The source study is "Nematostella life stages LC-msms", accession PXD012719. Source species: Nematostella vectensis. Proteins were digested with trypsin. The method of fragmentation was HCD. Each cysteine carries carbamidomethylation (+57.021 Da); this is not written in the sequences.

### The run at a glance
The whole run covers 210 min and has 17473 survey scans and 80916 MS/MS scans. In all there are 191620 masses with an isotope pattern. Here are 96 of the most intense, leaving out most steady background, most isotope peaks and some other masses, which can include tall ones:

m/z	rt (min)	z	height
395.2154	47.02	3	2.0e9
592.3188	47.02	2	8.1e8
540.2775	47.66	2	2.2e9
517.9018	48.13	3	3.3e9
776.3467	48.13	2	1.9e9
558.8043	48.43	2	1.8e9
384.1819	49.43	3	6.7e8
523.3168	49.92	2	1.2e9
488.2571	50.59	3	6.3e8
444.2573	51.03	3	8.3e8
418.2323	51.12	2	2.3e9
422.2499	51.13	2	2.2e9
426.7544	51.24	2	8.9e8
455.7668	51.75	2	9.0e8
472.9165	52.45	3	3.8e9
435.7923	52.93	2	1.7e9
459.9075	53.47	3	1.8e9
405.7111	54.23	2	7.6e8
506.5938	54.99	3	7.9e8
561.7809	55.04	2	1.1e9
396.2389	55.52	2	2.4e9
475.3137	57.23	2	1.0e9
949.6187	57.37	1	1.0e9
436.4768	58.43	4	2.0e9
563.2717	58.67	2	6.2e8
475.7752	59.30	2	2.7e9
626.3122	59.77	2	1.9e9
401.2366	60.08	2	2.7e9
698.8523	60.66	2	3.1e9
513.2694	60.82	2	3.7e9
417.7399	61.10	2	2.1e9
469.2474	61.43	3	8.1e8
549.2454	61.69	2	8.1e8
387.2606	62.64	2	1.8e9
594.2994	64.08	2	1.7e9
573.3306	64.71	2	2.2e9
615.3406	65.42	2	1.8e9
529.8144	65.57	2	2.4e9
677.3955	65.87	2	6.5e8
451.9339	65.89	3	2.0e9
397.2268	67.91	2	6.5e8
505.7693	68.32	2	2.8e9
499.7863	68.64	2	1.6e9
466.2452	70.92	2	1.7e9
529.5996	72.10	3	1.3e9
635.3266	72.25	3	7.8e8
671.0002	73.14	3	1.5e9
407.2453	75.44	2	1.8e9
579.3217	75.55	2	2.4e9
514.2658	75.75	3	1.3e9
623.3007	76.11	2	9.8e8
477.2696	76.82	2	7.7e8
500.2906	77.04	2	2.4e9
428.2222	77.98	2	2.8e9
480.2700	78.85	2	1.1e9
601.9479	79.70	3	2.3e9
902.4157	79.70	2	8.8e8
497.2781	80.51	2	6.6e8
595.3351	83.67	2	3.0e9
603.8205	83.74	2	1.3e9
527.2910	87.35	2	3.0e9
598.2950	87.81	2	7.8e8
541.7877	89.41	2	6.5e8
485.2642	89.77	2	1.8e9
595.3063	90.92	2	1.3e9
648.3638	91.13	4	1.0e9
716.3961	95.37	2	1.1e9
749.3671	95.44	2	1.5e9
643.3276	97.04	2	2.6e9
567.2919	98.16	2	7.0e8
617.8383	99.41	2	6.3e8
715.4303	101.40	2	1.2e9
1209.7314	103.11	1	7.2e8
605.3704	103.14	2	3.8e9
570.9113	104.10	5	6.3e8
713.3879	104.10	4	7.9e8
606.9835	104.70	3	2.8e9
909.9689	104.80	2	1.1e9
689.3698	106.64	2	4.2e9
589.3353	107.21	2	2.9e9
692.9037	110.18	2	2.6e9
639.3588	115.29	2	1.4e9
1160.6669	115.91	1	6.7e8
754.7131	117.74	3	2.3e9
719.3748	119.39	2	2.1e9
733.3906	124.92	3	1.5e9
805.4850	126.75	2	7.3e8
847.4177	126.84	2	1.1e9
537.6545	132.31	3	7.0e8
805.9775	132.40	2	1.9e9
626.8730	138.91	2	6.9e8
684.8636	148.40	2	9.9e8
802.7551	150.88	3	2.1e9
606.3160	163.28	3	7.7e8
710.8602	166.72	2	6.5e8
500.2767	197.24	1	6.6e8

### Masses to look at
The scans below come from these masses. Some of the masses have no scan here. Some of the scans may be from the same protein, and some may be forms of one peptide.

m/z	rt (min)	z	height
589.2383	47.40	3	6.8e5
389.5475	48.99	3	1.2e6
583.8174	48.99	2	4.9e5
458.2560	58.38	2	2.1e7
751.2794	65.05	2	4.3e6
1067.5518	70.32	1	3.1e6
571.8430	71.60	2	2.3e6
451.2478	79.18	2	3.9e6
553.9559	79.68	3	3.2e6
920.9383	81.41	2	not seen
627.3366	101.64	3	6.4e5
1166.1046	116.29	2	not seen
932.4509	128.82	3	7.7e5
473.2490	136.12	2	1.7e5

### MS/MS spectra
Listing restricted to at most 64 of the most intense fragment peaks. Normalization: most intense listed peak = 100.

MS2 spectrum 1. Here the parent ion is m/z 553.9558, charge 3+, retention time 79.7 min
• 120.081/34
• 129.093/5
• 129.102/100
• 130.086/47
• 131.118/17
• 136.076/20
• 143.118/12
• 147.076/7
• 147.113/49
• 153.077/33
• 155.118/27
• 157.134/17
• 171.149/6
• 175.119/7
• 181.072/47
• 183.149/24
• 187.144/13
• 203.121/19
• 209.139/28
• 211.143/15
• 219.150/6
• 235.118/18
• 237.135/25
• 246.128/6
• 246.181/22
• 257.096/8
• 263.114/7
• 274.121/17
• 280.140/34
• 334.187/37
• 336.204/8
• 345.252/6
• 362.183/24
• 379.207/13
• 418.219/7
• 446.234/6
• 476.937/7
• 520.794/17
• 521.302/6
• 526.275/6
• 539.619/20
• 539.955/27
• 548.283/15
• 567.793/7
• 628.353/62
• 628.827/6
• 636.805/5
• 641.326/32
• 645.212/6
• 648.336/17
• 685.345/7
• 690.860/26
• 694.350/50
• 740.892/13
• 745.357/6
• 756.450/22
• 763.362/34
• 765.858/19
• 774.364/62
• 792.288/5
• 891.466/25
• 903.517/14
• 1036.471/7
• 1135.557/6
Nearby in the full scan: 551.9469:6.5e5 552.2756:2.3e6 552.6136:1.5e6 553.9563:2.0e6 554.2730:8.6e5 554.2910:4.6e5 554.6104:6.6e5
Matched peaks: y1 = 147.113; y2 = 246.181; y3 = 345.252; y6 = 648.336; y7 = 763.362; y8 = 891.466; y8 2+ = 446.234; y11 2+ = 567.793; y12 2+ = 641.326; y13 2+ = 690.860; b1 = 181.072; b2 = 280.140; b3 = 379.207; b4 = 526.275; y1-H2O = 129.102; y1-NH3 = 130.086; y7-H2O = 745.357; a1 = 153.077; p-NH3 3+ = 548.283; imm. F = 120.081
Sequences that fit:
- [+43.0058]-HVVFGSVKDGMDVVK (0.90)
Source protein: Peptidyl-prolyl cis-trans isomerase (NEMVEDRAFT_v1g237586, A7SXN2)

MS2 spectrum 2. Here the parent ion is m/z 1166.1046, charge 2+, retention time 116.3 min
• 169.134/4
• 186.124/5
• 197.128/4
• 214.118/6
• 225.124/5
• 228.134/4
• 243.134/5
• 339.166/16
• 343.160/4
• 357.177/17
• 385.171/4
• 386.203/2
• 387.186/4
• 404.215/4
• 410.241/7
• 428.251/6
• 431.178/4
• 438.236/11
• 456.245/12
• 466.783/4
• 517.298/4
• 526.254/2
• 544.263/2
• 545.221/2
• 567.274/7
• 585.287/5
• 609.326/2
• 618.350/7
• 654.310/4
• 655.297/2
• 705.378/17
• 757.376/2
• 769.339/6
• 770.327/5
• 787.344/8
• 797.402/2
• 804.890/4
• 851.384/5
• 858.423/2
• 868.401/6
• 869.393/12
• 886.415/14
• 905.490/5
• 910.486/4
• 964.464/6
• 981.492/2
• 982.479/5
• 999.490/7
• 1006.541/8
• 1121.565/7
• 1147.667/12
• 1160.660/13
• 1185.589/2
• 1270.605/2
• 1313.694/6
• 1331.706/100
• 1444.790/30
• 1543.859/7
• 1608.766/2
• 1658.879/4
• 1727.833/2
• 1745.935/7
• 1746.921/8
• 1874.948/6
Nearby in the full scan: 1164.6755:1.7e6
Matched peaks: y3 = 404.215; y4 = 517.298; y5 = 618.350; y6 = 705.378; y8 = 905.490; y9 = 1006.541; y10 = 1121.565; y12 = 1331.706; y13 = 1444.790; y14 = 1543.859; y15 = 1658.879; y17 = 1874.948; b2 = 243.134; b3 = 357.177; b4 = 456.245; b5 = 585.287; b7 = 787.344; b8 = 886.415; b9 = 999.490; y3-H2O = 386.203; y3-NH3 = 387.186; y12-H2O = 1313.694; b2-H2O = 225.124; b3-H2O = 339.166; b4-H2O = 438.236; b5-H2O = 567.274; b6-H2O = 654.310; b6-NH3 = 655.297; b7-H2O = 769.339; b7-NH3 = 770.327; b8-H2O = 868.401; b8-NH3 = 869.393; b9-H2O = 981.492; b9-NH3 = 982.479; a4 = 428.251; a8 = 858.423; int(NV-CO) = 186.124; int(NV) = 214.118; int(LN) = 228.134; int(NVE) = 343.160; int(VESD) = 431.178
Sequences that fit:
- ELNVESDVLPLDTSISTIQEK at M+1 (0.99)
Source protein: GMP synthase (glutamine-hydrolyzing) (NEMVEDRAFT_v1g191624, A7SNA7)

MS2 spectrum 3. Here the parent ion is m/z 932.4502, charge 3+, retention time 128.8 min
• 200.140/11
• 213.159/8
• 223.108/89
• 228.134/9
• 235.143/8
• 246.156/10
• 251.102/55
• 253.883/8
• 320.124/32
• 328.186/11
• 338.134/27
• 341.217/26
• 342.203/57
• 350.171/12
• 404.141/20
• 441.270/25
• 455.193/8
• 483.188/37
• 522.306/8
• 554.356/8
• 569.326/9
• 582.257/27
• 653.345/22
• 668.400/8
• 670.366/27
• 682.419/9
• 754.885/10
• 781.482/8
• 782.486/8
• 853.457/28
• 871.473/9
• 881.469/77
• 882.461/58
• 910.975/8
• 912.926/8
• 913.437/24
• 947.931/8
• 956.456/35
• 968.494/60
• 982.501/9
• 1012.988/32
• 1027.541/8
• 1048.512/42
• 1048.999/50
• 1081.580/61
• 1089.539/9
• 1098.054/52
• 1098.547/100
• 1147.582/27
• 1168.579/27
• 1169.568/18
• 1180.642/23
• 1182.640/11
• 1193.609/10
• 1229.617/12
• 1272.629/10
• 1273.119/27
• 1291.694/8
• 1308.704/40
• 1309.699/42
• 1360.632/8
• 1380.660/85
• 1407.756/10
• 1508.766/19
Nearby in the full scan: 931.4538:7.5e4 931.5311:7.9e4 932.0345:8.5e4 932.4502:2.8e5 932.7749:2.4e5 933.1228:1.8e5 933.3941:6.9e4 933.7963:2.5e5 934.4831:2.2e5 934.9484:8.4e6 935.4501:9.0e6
Matched peaks: y2 = 246.156; y4 = 522.306; y5 = 653.345; y7 = 853.457; y8 = 982.501; y9 = 1168.579; y11 = 1380.660; y12 = 1508.766; y12 2+ = 754.885; y15 2+ = 912.926; y16 2+ = 956.456; y17 2+ = 1012.988; y18 2+ = 1048.512; y19 2+ = 1098.054; y20 2+ = 1147.582; y22 2+ = 1272.629; b2 = 251.102; b3 = 338.134; y16-NH3 2+ = 947.931; y19-NH3 2+ = 1089.539; b3-H2O = 320.124; b4-H2O = 483.188; b5-H2O = 582.257; a2 = 223.108; int(SYV) = 350.171; int(SSND) = 404.141; y19 2+ 13C = 1098.547
Sequences that fit:
- SYSYVVALSSNDKPDWESLMYLAR at M+1 (0.99)
Source protein: GMP synthase (glutamine-hydrolyzing) (NEMVEDRAFT_v1g191624, A7SNA7)

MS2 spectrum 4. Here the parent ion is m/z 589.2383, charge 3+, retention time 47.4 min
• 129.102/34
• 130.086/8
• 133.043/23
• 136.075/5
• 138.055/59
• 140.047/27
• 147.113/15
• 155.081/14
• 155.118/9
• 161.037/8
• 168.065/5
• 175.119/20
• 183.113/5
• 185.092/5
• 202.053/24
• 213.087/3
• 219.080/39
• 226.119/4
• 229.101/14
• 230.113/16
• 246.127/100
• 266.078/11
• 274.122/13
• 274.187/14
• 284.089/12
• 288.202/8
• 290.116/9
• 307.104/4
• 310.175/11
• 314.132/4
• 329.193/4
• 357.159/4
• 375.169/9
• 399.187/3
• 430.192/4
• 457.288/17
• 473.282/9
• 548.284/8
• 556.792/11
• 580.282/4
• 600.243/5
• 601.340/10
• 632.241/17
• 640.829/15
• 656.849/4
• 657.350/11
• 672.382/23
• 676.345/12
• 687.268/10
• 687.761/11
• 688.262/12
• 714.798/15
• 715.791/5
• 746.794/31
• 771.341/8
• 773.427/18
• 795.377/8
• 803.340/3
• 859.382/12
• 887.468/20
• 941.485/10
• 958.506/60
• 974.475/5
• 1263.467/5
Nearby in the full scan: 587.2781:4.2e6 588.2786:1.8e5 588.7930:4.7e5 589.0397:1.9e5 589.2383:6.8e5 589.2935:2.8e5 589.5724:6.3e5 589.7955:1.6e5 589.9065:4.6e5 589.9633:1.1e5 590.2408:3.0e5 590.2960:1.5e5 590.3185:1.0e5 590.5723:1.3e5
Matched peaks: y1 = 147.113; y2 = 310.175; y7 = 859.382; y7 2+ = 430.192; y10 = 1263.467; y10 2+ = 632.241; y12 2+ = 746.794; y13 2+ = 803.340; b2 = 274.122; b3 = 375.169; y1-H2O = 129.102; y1-NH3 = 130.086; y7-CH4SO = 795.377; y10-CH4SO 2+ = 600.243; y11-H2O 2+ = 687.268; y11-NH3 2+ = 687.761; y12-CH4SO 2+ = 714.798; y13-CH4SO 2+ = 771.341; b3-H2O = 357.159; a1 = 133.043; a2 = 246.127; imm. Y = 136.075; y11-NH3 2+ 13C = 688.262
Sequences that fit:
- CLTQCDEGGCM[+15.9949]KYK (0.99)
Source protein: Toxin NvePTx1 (v1g239401, A7RMN1)

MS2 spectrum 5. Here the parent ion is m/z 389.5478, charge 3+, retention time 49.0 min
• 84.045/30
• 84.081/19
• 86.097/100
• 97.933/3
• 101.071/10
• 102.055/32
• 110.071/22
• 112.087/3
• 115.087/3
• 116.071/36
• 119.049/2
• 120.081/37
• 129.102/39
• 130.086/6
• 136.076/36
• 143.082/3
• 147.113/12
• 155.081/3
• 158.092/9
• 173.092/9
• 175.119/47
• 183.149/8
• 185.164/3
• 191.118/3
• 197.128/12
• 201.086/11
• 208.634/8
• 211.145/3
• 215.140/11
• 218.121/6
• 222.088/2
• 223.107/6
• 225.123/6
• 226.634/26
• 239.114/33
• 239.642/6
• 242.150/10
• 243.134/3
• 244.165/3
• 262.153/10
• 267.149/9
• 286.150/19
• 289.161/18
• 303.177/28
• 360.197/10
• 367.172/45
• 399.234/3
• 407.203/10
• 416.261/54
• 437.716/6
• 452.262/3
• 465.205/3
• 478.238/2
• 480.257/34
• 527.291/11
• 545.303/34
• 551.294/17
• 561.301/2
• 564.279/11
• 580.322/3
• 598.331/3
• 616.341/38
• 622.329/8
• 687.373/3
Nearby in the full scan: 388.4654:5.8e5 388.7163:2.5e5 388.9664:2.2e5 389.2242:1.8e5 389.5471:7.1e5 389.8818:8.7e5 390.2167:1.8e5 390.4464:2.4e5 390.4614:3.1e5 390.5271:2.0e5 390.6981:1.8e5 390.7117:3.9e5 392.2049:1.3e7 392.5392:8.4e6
Matched peaks: y1 = 175.119; y2 = 303.177; y3 = 416.261; y3 2+ = 208.634; y4 = 545.303; y5 = 616.341; y6 = 687.373; b2 = 239.114; b3 = 367.172; b4 = 480.257; b5 = 551.294; b6 = 622.329; y1-NH3 = 158.092; y2-NH3 = 286.150; y3-NH3 = 399.234; y4-H2O = 527.291; y5-H2O = 598.331; a4 = 452.262; int(AA-CO) = 115.087; int(AA) = 143.082; int(AE-CO) = 173.092; int(AE) = 201.086; int(EL-CO) = 215.140; int(EL-H2O) = 225.123; int(QL) = 242.150; int(EL) = 243.134; imm. E-H2O = 84.045; imm. L/I = 86.097; imm. Q = 101.071; imm. E = 102.055; imm. H = 110.071; imm. R-NH3 = 112.087
Sequences that fit:
- THQLAAELQR (0.99)
Source protein: Uncharacterized protein (NEMVEDRAFT_v1g245328, A7SHL9)

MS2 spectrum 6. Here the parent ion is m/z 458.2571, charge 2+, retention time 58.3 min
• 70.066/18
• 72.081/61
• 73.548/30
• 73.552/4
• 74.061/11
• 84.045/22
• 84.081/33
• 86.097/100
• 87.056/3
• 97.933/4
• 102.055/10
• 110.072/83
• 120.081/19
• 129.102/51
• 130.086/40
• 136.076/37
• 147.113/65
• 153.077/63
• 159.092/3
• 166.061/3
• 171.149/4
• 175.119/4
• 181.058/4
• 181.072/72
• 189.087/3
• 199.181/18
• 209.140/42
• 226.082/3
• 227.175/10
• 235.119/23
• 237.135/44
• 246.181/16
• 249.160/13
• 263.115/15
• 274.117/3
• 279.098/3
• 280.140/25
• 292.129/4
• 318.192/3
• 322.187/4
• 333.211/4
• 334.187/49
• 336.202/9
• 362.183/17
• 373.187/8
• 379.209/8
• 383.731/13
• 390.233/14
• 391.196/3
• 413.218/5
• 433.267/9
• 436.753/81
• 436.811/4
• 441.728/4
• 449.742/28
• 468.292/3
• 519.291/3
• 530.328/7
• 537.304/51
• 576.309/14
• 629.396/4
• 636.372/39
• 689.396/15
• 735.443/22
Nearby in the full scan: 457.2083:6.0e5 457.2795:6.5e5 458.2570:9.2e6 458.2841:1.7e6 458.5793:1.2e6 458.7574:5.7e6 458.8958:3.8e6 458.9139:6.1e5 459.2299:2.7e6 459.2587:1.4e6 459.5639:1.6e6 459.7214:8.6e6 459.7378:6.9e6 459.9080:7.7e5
Relative to scan 1, this peptide measures about 744.35 Da lighter. Recurring here: that scan's b1, b2, b3, y1 and y2.
Matched peaks: y1 = 147.113; y2 = 246.181; y3 = 333.211; y4 = 390.233; y5 = 537.304; y6 = 636.372; y7 = 735.443; b1 = 181.072; b2 = 280.140; b3 = 379.209; y1-H2O = 129.102; y1-NH3 = 130.086; y5-H2O = 519.291; a1 = 153.077; p-NH3 2+ = 449.742; int(FGS-H2O) = 274.117; int(FGS) = 292.129; int(VFGS) = 391.196; imm. V = 72.081; imm. K-NH3 = 84.081; imm. H = 110.072; imm. F = 120.081
Sequences that fit:
- [+43.0058]-HVVFGSVK (0.90)
Source protein: Peptidyl-prolyl cis-trans isomerase (NEMVEDRAFT_v1g237586, A7SXN2)

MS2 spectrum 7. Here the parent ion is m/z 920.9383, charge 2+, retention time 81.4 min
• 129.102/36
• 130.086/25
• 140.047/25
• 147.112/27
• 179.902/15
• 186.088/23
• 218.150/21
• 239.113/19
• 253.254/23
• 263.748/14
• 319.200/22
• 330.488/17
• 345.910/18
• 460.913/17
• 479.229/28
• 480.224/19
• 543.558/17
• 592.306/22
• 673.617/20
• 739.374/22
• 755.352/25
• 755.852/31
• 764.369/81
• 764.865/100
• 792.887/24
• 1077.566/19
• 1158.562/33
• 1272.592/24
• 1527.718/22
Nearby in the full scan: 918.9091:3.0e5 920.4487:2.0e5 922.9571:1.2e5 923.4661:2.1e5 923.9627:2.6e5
Matched peaks: y1 = 147.112; y2 = 218.150; y3 = 319.200; y4 = 479.229; y5 = 592.306; y6 = 739.374; y10 = 1158.562; y11 = 1272.592; y14 = 1527.718; y14 2+ = 764.369; y15 2+ = 792.887; b2 = 186.088; y1-H2O = 129.102; y1-NH3 = 130.086; y14-H2O 2+ = 755.352; y14-NH3 2+ = 755.852; b3-H2O = 239.113; y14 2+ 13C = 764.865
Sequences that fit:
- ANAGPGTNGSQFFLCTAK (0.99)
Source protein: Peptidyl-prolyl cis-trans isomerase (NEMVEDRAFT_v1g237586, A7SXN2)

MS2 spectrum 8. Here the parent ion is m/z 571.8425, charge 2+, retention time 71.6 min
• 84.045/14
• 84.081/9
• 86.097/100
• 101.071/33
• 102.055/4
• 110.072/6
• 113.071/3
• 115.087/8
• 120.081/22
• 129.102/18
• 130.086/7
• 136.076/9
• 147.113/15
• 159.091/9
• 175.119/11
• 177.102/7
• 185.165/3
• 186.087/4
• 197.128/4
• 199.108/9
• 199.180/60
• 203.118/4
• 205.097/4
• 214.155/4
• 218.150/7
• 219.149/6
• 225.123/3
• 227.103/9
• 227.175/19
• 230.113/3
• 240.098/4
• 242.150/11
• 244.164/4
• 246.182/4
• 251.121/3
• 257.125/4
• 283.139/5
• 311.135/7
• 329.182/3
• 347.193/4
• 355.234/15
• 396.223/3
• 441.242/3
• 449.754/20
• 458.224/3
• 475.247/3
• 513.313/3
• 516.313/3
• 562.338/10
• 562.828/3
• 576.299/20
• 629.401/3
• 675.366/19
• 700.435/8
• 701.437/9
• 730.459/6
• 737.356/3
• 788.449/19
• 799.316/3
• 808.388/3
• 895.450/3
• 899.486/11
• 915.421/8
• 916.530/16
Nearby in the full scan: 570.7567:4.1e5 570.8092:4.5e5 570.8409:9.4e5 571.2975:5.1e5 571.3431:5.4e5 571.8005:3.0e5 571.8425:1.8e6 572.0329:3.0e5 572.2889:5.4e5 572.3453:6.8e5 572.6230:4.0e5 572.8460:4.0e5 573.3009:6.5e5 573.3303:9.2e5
Matched peaks: y1 = 147.113; y2 = 218.150; y3 = 347.193; y4 = 475.247; y5 = 576.299; y6 = 675.366; y7 = 788.449; b2 = 227.175; b3 = 355.234; y1-H2O = 129.102; y1-NH3 = 130.086; y3-H2O = 329.182; y4-NH3 = 458.224; y8-NH3 = 899.486; y8-H2O 2+ = 449.754; a2 = 199.180; int(LQ-CO) = 214.155; int(TQ) = 230.113; int(LQ) = 242.150; imm. E-H2O = 84.045; imm. K-NH3 = 84.081; imm. L/I = 86.097; imm. Q = 101.071; imm. E = 102.055
Sequences that fit:
- LLQLVTQEAK (0.99)
Source protein: Uncharacterized protein (NEMVEDRAFT_v1g245328, A7SHL9)

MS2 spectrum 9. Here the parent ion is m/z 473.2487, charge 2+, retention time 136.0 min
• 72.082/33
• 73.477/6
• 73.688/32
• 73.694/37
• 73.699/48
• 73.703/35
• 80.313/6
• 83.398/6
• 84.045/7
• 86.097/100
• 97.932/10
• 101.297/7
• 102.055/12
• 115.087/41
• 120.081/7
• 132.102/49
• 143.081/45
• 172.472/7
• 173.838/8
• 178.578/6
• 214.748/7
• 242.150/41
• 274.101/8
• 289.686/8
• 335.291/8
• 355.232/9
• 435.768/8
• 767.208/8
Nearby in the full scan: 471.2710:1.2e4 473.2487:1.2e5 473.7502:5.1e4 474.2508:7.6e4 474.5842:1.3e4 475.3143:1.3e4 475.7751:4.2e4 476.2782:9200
Matched peaks: y1 = 132.102; b1 = 143.081; b2 = 242.150; b3 = 355.232; a1 = 115.087; int(ADS) = 274.101; imm. V = 72.082; imm. E-H2O = 84.045; imm. L/I = 86.097; imm. E = 102.055
Sequences that fit:
- [+43.0058]-VVIADSGEL (0.90)
Source protein: Peptidyl-prolyl cis-trans isomerase (NEMVEDRAFT_v1g237586, A7SXN2)

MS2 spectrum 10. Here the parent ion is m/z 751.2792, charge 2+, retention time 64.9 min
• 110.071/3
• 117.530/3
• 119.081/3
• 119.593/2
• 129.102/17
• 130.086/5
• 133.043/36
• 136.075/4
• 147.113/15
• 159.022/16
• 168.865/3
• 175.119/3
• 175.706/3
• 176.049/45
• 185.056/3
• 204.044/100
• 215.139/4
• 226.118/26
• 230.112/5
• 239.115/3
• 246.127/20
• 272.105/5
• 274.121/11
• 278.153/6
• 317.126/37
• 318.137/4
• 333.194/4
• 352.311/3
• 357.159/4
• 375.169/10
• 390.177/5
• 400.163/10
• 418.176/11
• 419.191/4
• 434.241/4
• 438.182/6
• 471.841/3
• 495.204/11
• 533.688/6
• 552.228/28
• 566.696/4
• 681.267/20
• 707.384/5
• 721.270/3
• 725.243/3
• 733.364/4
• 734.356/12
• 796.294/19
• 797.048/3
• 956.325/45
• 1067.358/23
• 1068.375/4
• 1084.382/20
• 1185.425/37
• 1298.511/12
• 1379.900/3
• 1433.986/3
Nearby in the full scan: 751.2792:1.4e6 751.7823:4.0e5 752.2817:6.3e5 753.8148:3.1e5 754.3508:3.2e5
Matched peaks: y1 = 147.113; y2 = 278.153; y3 = 438.182; y4 = 495.204; y5 = 552.228; y6 = 681.267; y7 = 796.294; y8 = 956.325; y9 = 1084.382; y10 = 1185.425; y11 = 1298.511; b1 = 204.044; b2 = 317.126; b3 = 418.176; y1-H2O = 129.102; y1-NH3 = 130.086; y9-NH3 = 1067.358; y9-H2O 2+ = 533.688; b3-H2O = 400.163; a1 = 176.049; a3 = 390.177; int(LT) = 215.139; int(TQ) = 230.112; imm. C(cam) = 133.043
Sequences that fit:
- [+43.0058]-CLTQCDEGGCMK (0.90)
Source protein: Toxin NvePTx1 (v1g239401, A7RMN1)

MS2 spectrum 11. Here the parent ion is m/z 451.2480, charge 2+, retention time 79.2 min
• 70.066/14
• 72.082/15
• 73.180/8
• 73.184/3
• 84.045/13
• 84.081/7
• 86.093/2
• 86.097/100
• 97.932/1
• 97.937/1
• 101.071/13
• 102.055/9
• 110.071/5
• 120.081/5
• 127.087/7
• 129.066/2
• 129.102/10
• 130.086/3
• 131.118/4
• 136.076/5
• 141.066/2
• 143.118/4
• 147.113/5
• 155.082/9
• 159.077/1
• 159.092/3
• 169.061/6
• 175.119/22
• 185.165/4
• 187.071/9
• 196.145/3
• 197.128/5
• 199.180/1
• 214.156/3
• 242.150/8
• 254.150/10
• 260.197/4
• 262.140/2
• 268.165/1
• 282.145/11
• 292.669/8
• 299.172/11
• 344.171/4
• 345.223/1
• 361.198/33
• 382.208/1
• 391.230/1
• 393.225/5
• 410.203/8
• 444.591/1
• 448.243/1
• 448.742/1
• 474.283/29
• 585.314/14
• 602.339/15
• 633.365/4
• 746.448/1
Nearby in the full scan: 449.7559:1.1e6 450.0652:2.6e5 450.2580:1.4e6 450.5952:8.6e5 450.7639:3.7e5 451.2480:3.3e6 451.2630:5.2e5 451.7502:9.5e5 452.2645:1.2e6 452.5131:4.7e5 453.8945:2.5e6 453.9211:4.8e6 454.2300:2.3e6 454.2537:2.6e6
Matched peaks: y1 = 175.119; y2 = 361.198; y3 = 474.283; y4 = 602.339; b2 = 187.071; y2-NH3 = 344.171; y4-NH3 = 585.314; b2-H2O = 169.061; b3-H2O = 282.145; b4-H2O = 410.203; a1 = 102.055; a2 = 159.077; int(LQ-CO) = 214.156; int(LQ) = 242.150; int(GLQ) = 299.172; imm. E-H2O = 84.045; imm. L/I = 86.097; imm. Q = 101.071; imm. W = 159.092
Sequences that fit:
- EGLQIWR (0.99)
Source protein: Gelsolin-like domain-containing protein (NEMVEDRAFT_v1g177729, A7RGU9)

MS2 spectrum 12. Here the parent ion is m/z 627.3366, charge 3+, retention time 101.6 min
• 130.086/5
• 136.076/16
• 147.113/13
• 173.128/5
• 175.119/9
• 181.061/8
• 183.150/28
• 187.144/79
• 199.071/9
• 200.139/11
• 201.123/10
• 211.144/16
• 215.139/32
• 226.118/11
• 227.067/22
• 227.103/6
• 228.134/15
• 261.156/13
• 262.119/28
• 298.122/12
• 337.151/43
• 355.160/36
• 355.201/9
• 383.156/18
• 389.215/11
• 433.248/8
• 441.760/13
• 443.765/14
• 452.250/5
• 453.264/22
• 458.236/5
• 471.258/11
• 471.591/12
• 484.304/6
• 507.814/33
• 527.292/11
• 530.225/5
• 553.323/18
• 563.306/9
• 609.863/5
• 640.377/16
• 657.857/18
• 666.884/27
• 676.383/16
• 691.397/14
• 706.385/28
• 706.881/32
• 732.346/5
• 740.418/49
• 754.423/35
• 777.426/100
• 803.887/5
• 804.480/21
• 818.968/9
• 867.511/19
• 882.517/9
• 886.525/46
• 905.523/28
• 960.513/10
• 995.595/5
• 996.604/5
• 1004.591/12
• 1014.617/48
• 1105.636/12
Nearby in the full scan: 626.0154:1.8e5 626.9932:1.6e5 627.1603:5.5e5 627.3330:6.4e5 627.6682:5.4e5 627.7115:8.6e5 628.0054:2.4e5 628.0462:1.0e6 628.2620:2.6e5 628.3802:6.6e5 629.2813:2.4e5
Matched peaks: y1 = 175.119; y7 = 777.426; y7 2+ = 389.215; y8 = 905.523; y8 2+ = 453.264; y9 = 1004.591; y10 = 1105.636; y10 2+ = 553.323; y11 2+ = 609.863; y12 2+ = 666.884; y13 2+ = 740.418; b2-H2O = 227.067; b4-H2O = 383.156; b5-H2O = 530.225
Sequences that fit:
- EDGVFNITVKPSSALFR (0.99)
Source protein: GMP synthase (glutamine-hydrolyzing) (NEMVEDRAFT_v1g191624, A7SNA7)
Another precursor seems to contribute: KKGGIGNINIPILSDLTK (3+), giving y1 = 147.113; y5 = 563.306; y6 = 676.383; b9 = 882.517; y8 = 886.525; b10 = 995.595

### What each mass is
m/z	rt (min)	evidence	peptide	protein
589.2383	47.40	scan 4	CLTQCDEGGCM[+15.9949]KYK	v1g239401
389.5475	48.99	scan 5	THQLAAELQR	Uncharacterized protein (A7SHL9)
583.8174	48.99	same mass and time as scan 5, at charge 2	THQLAAELQR	Uncharacterized protein (A7SHL9)
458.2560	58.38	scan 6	[+43.0058]-HVVFGSVK	Peptidyl-prolyl cis-trans isomerase (A7SXN2)
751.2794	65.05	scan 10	[+43.0058]-CLTQCDEGGCMK	v1g239401
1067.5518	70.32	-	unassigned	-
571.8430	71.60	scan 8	LLQLVTQEAK	Uncharacterized protein (A7SHL9)
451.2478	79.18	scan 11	EGLQIWR	Gelsolin-like domain-containing protein (A7RGU9)
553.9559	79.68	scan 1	[+43.0058]-HVVFGSVKDGMDVVK	Peptidyl-prolyl cis-trans isomerase (A7SXN2)
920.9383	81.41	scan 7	ANAGPGTNGSQFFLCTAK	Peptidyl-prolyl cis-trans isomerase (A7SXN2)
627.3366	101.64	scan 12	EDGVFNITVKPSSALFR	GMP synthase (glutamine-hydrolyzing) (A7SNA7)
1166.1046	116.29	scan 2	ELNVESDVLPLDTSISTIQEK at M+1	GMP synthase (glutamine-hydrolyzing) (A7SNA7)
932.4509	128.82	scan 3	SYSYVVALSSNDKPDWESLMYLAR at M+1	GMP synthase (glutamine-hydrolyzing) (A7SNA7)
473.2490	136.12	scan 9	[+43.0058]-VVIADSGEL	Peptidyl-prolyl cis-trans isomerase (A7SXN2)

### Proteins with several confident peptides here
- Scans 1, 6, 7 and 9: 4 peptides of Peptidyl-prolyl cis-trans isomerase (NEMVEDRAFT_v1g237586, A7SXN2). These scans cover residues 100-117, 125-139 and 155-163 of its 163 residues.
- Scans 2, 3 and 12: 3 peptides of GMP synthase (glutamine-hydrolyzing) (NEMVEDRAFT_v1g191624, A7SNA7). These scans cover residues 55-75, 133-149 and 533-556 of its 701 residues.
- Scans 4 and 10: 2 peptides of Toxin NvePTx1 (v1g239401, A7RMN1). These scans cover residues 61-74 of its 84 residues.
- Scans 5 and 8: 2 peptides of Uncharacterized protein (NEMVEDRAFT_v1g245328, A7SHL9). These scans cover residues 124-133 and 153-162 of its 237 residues.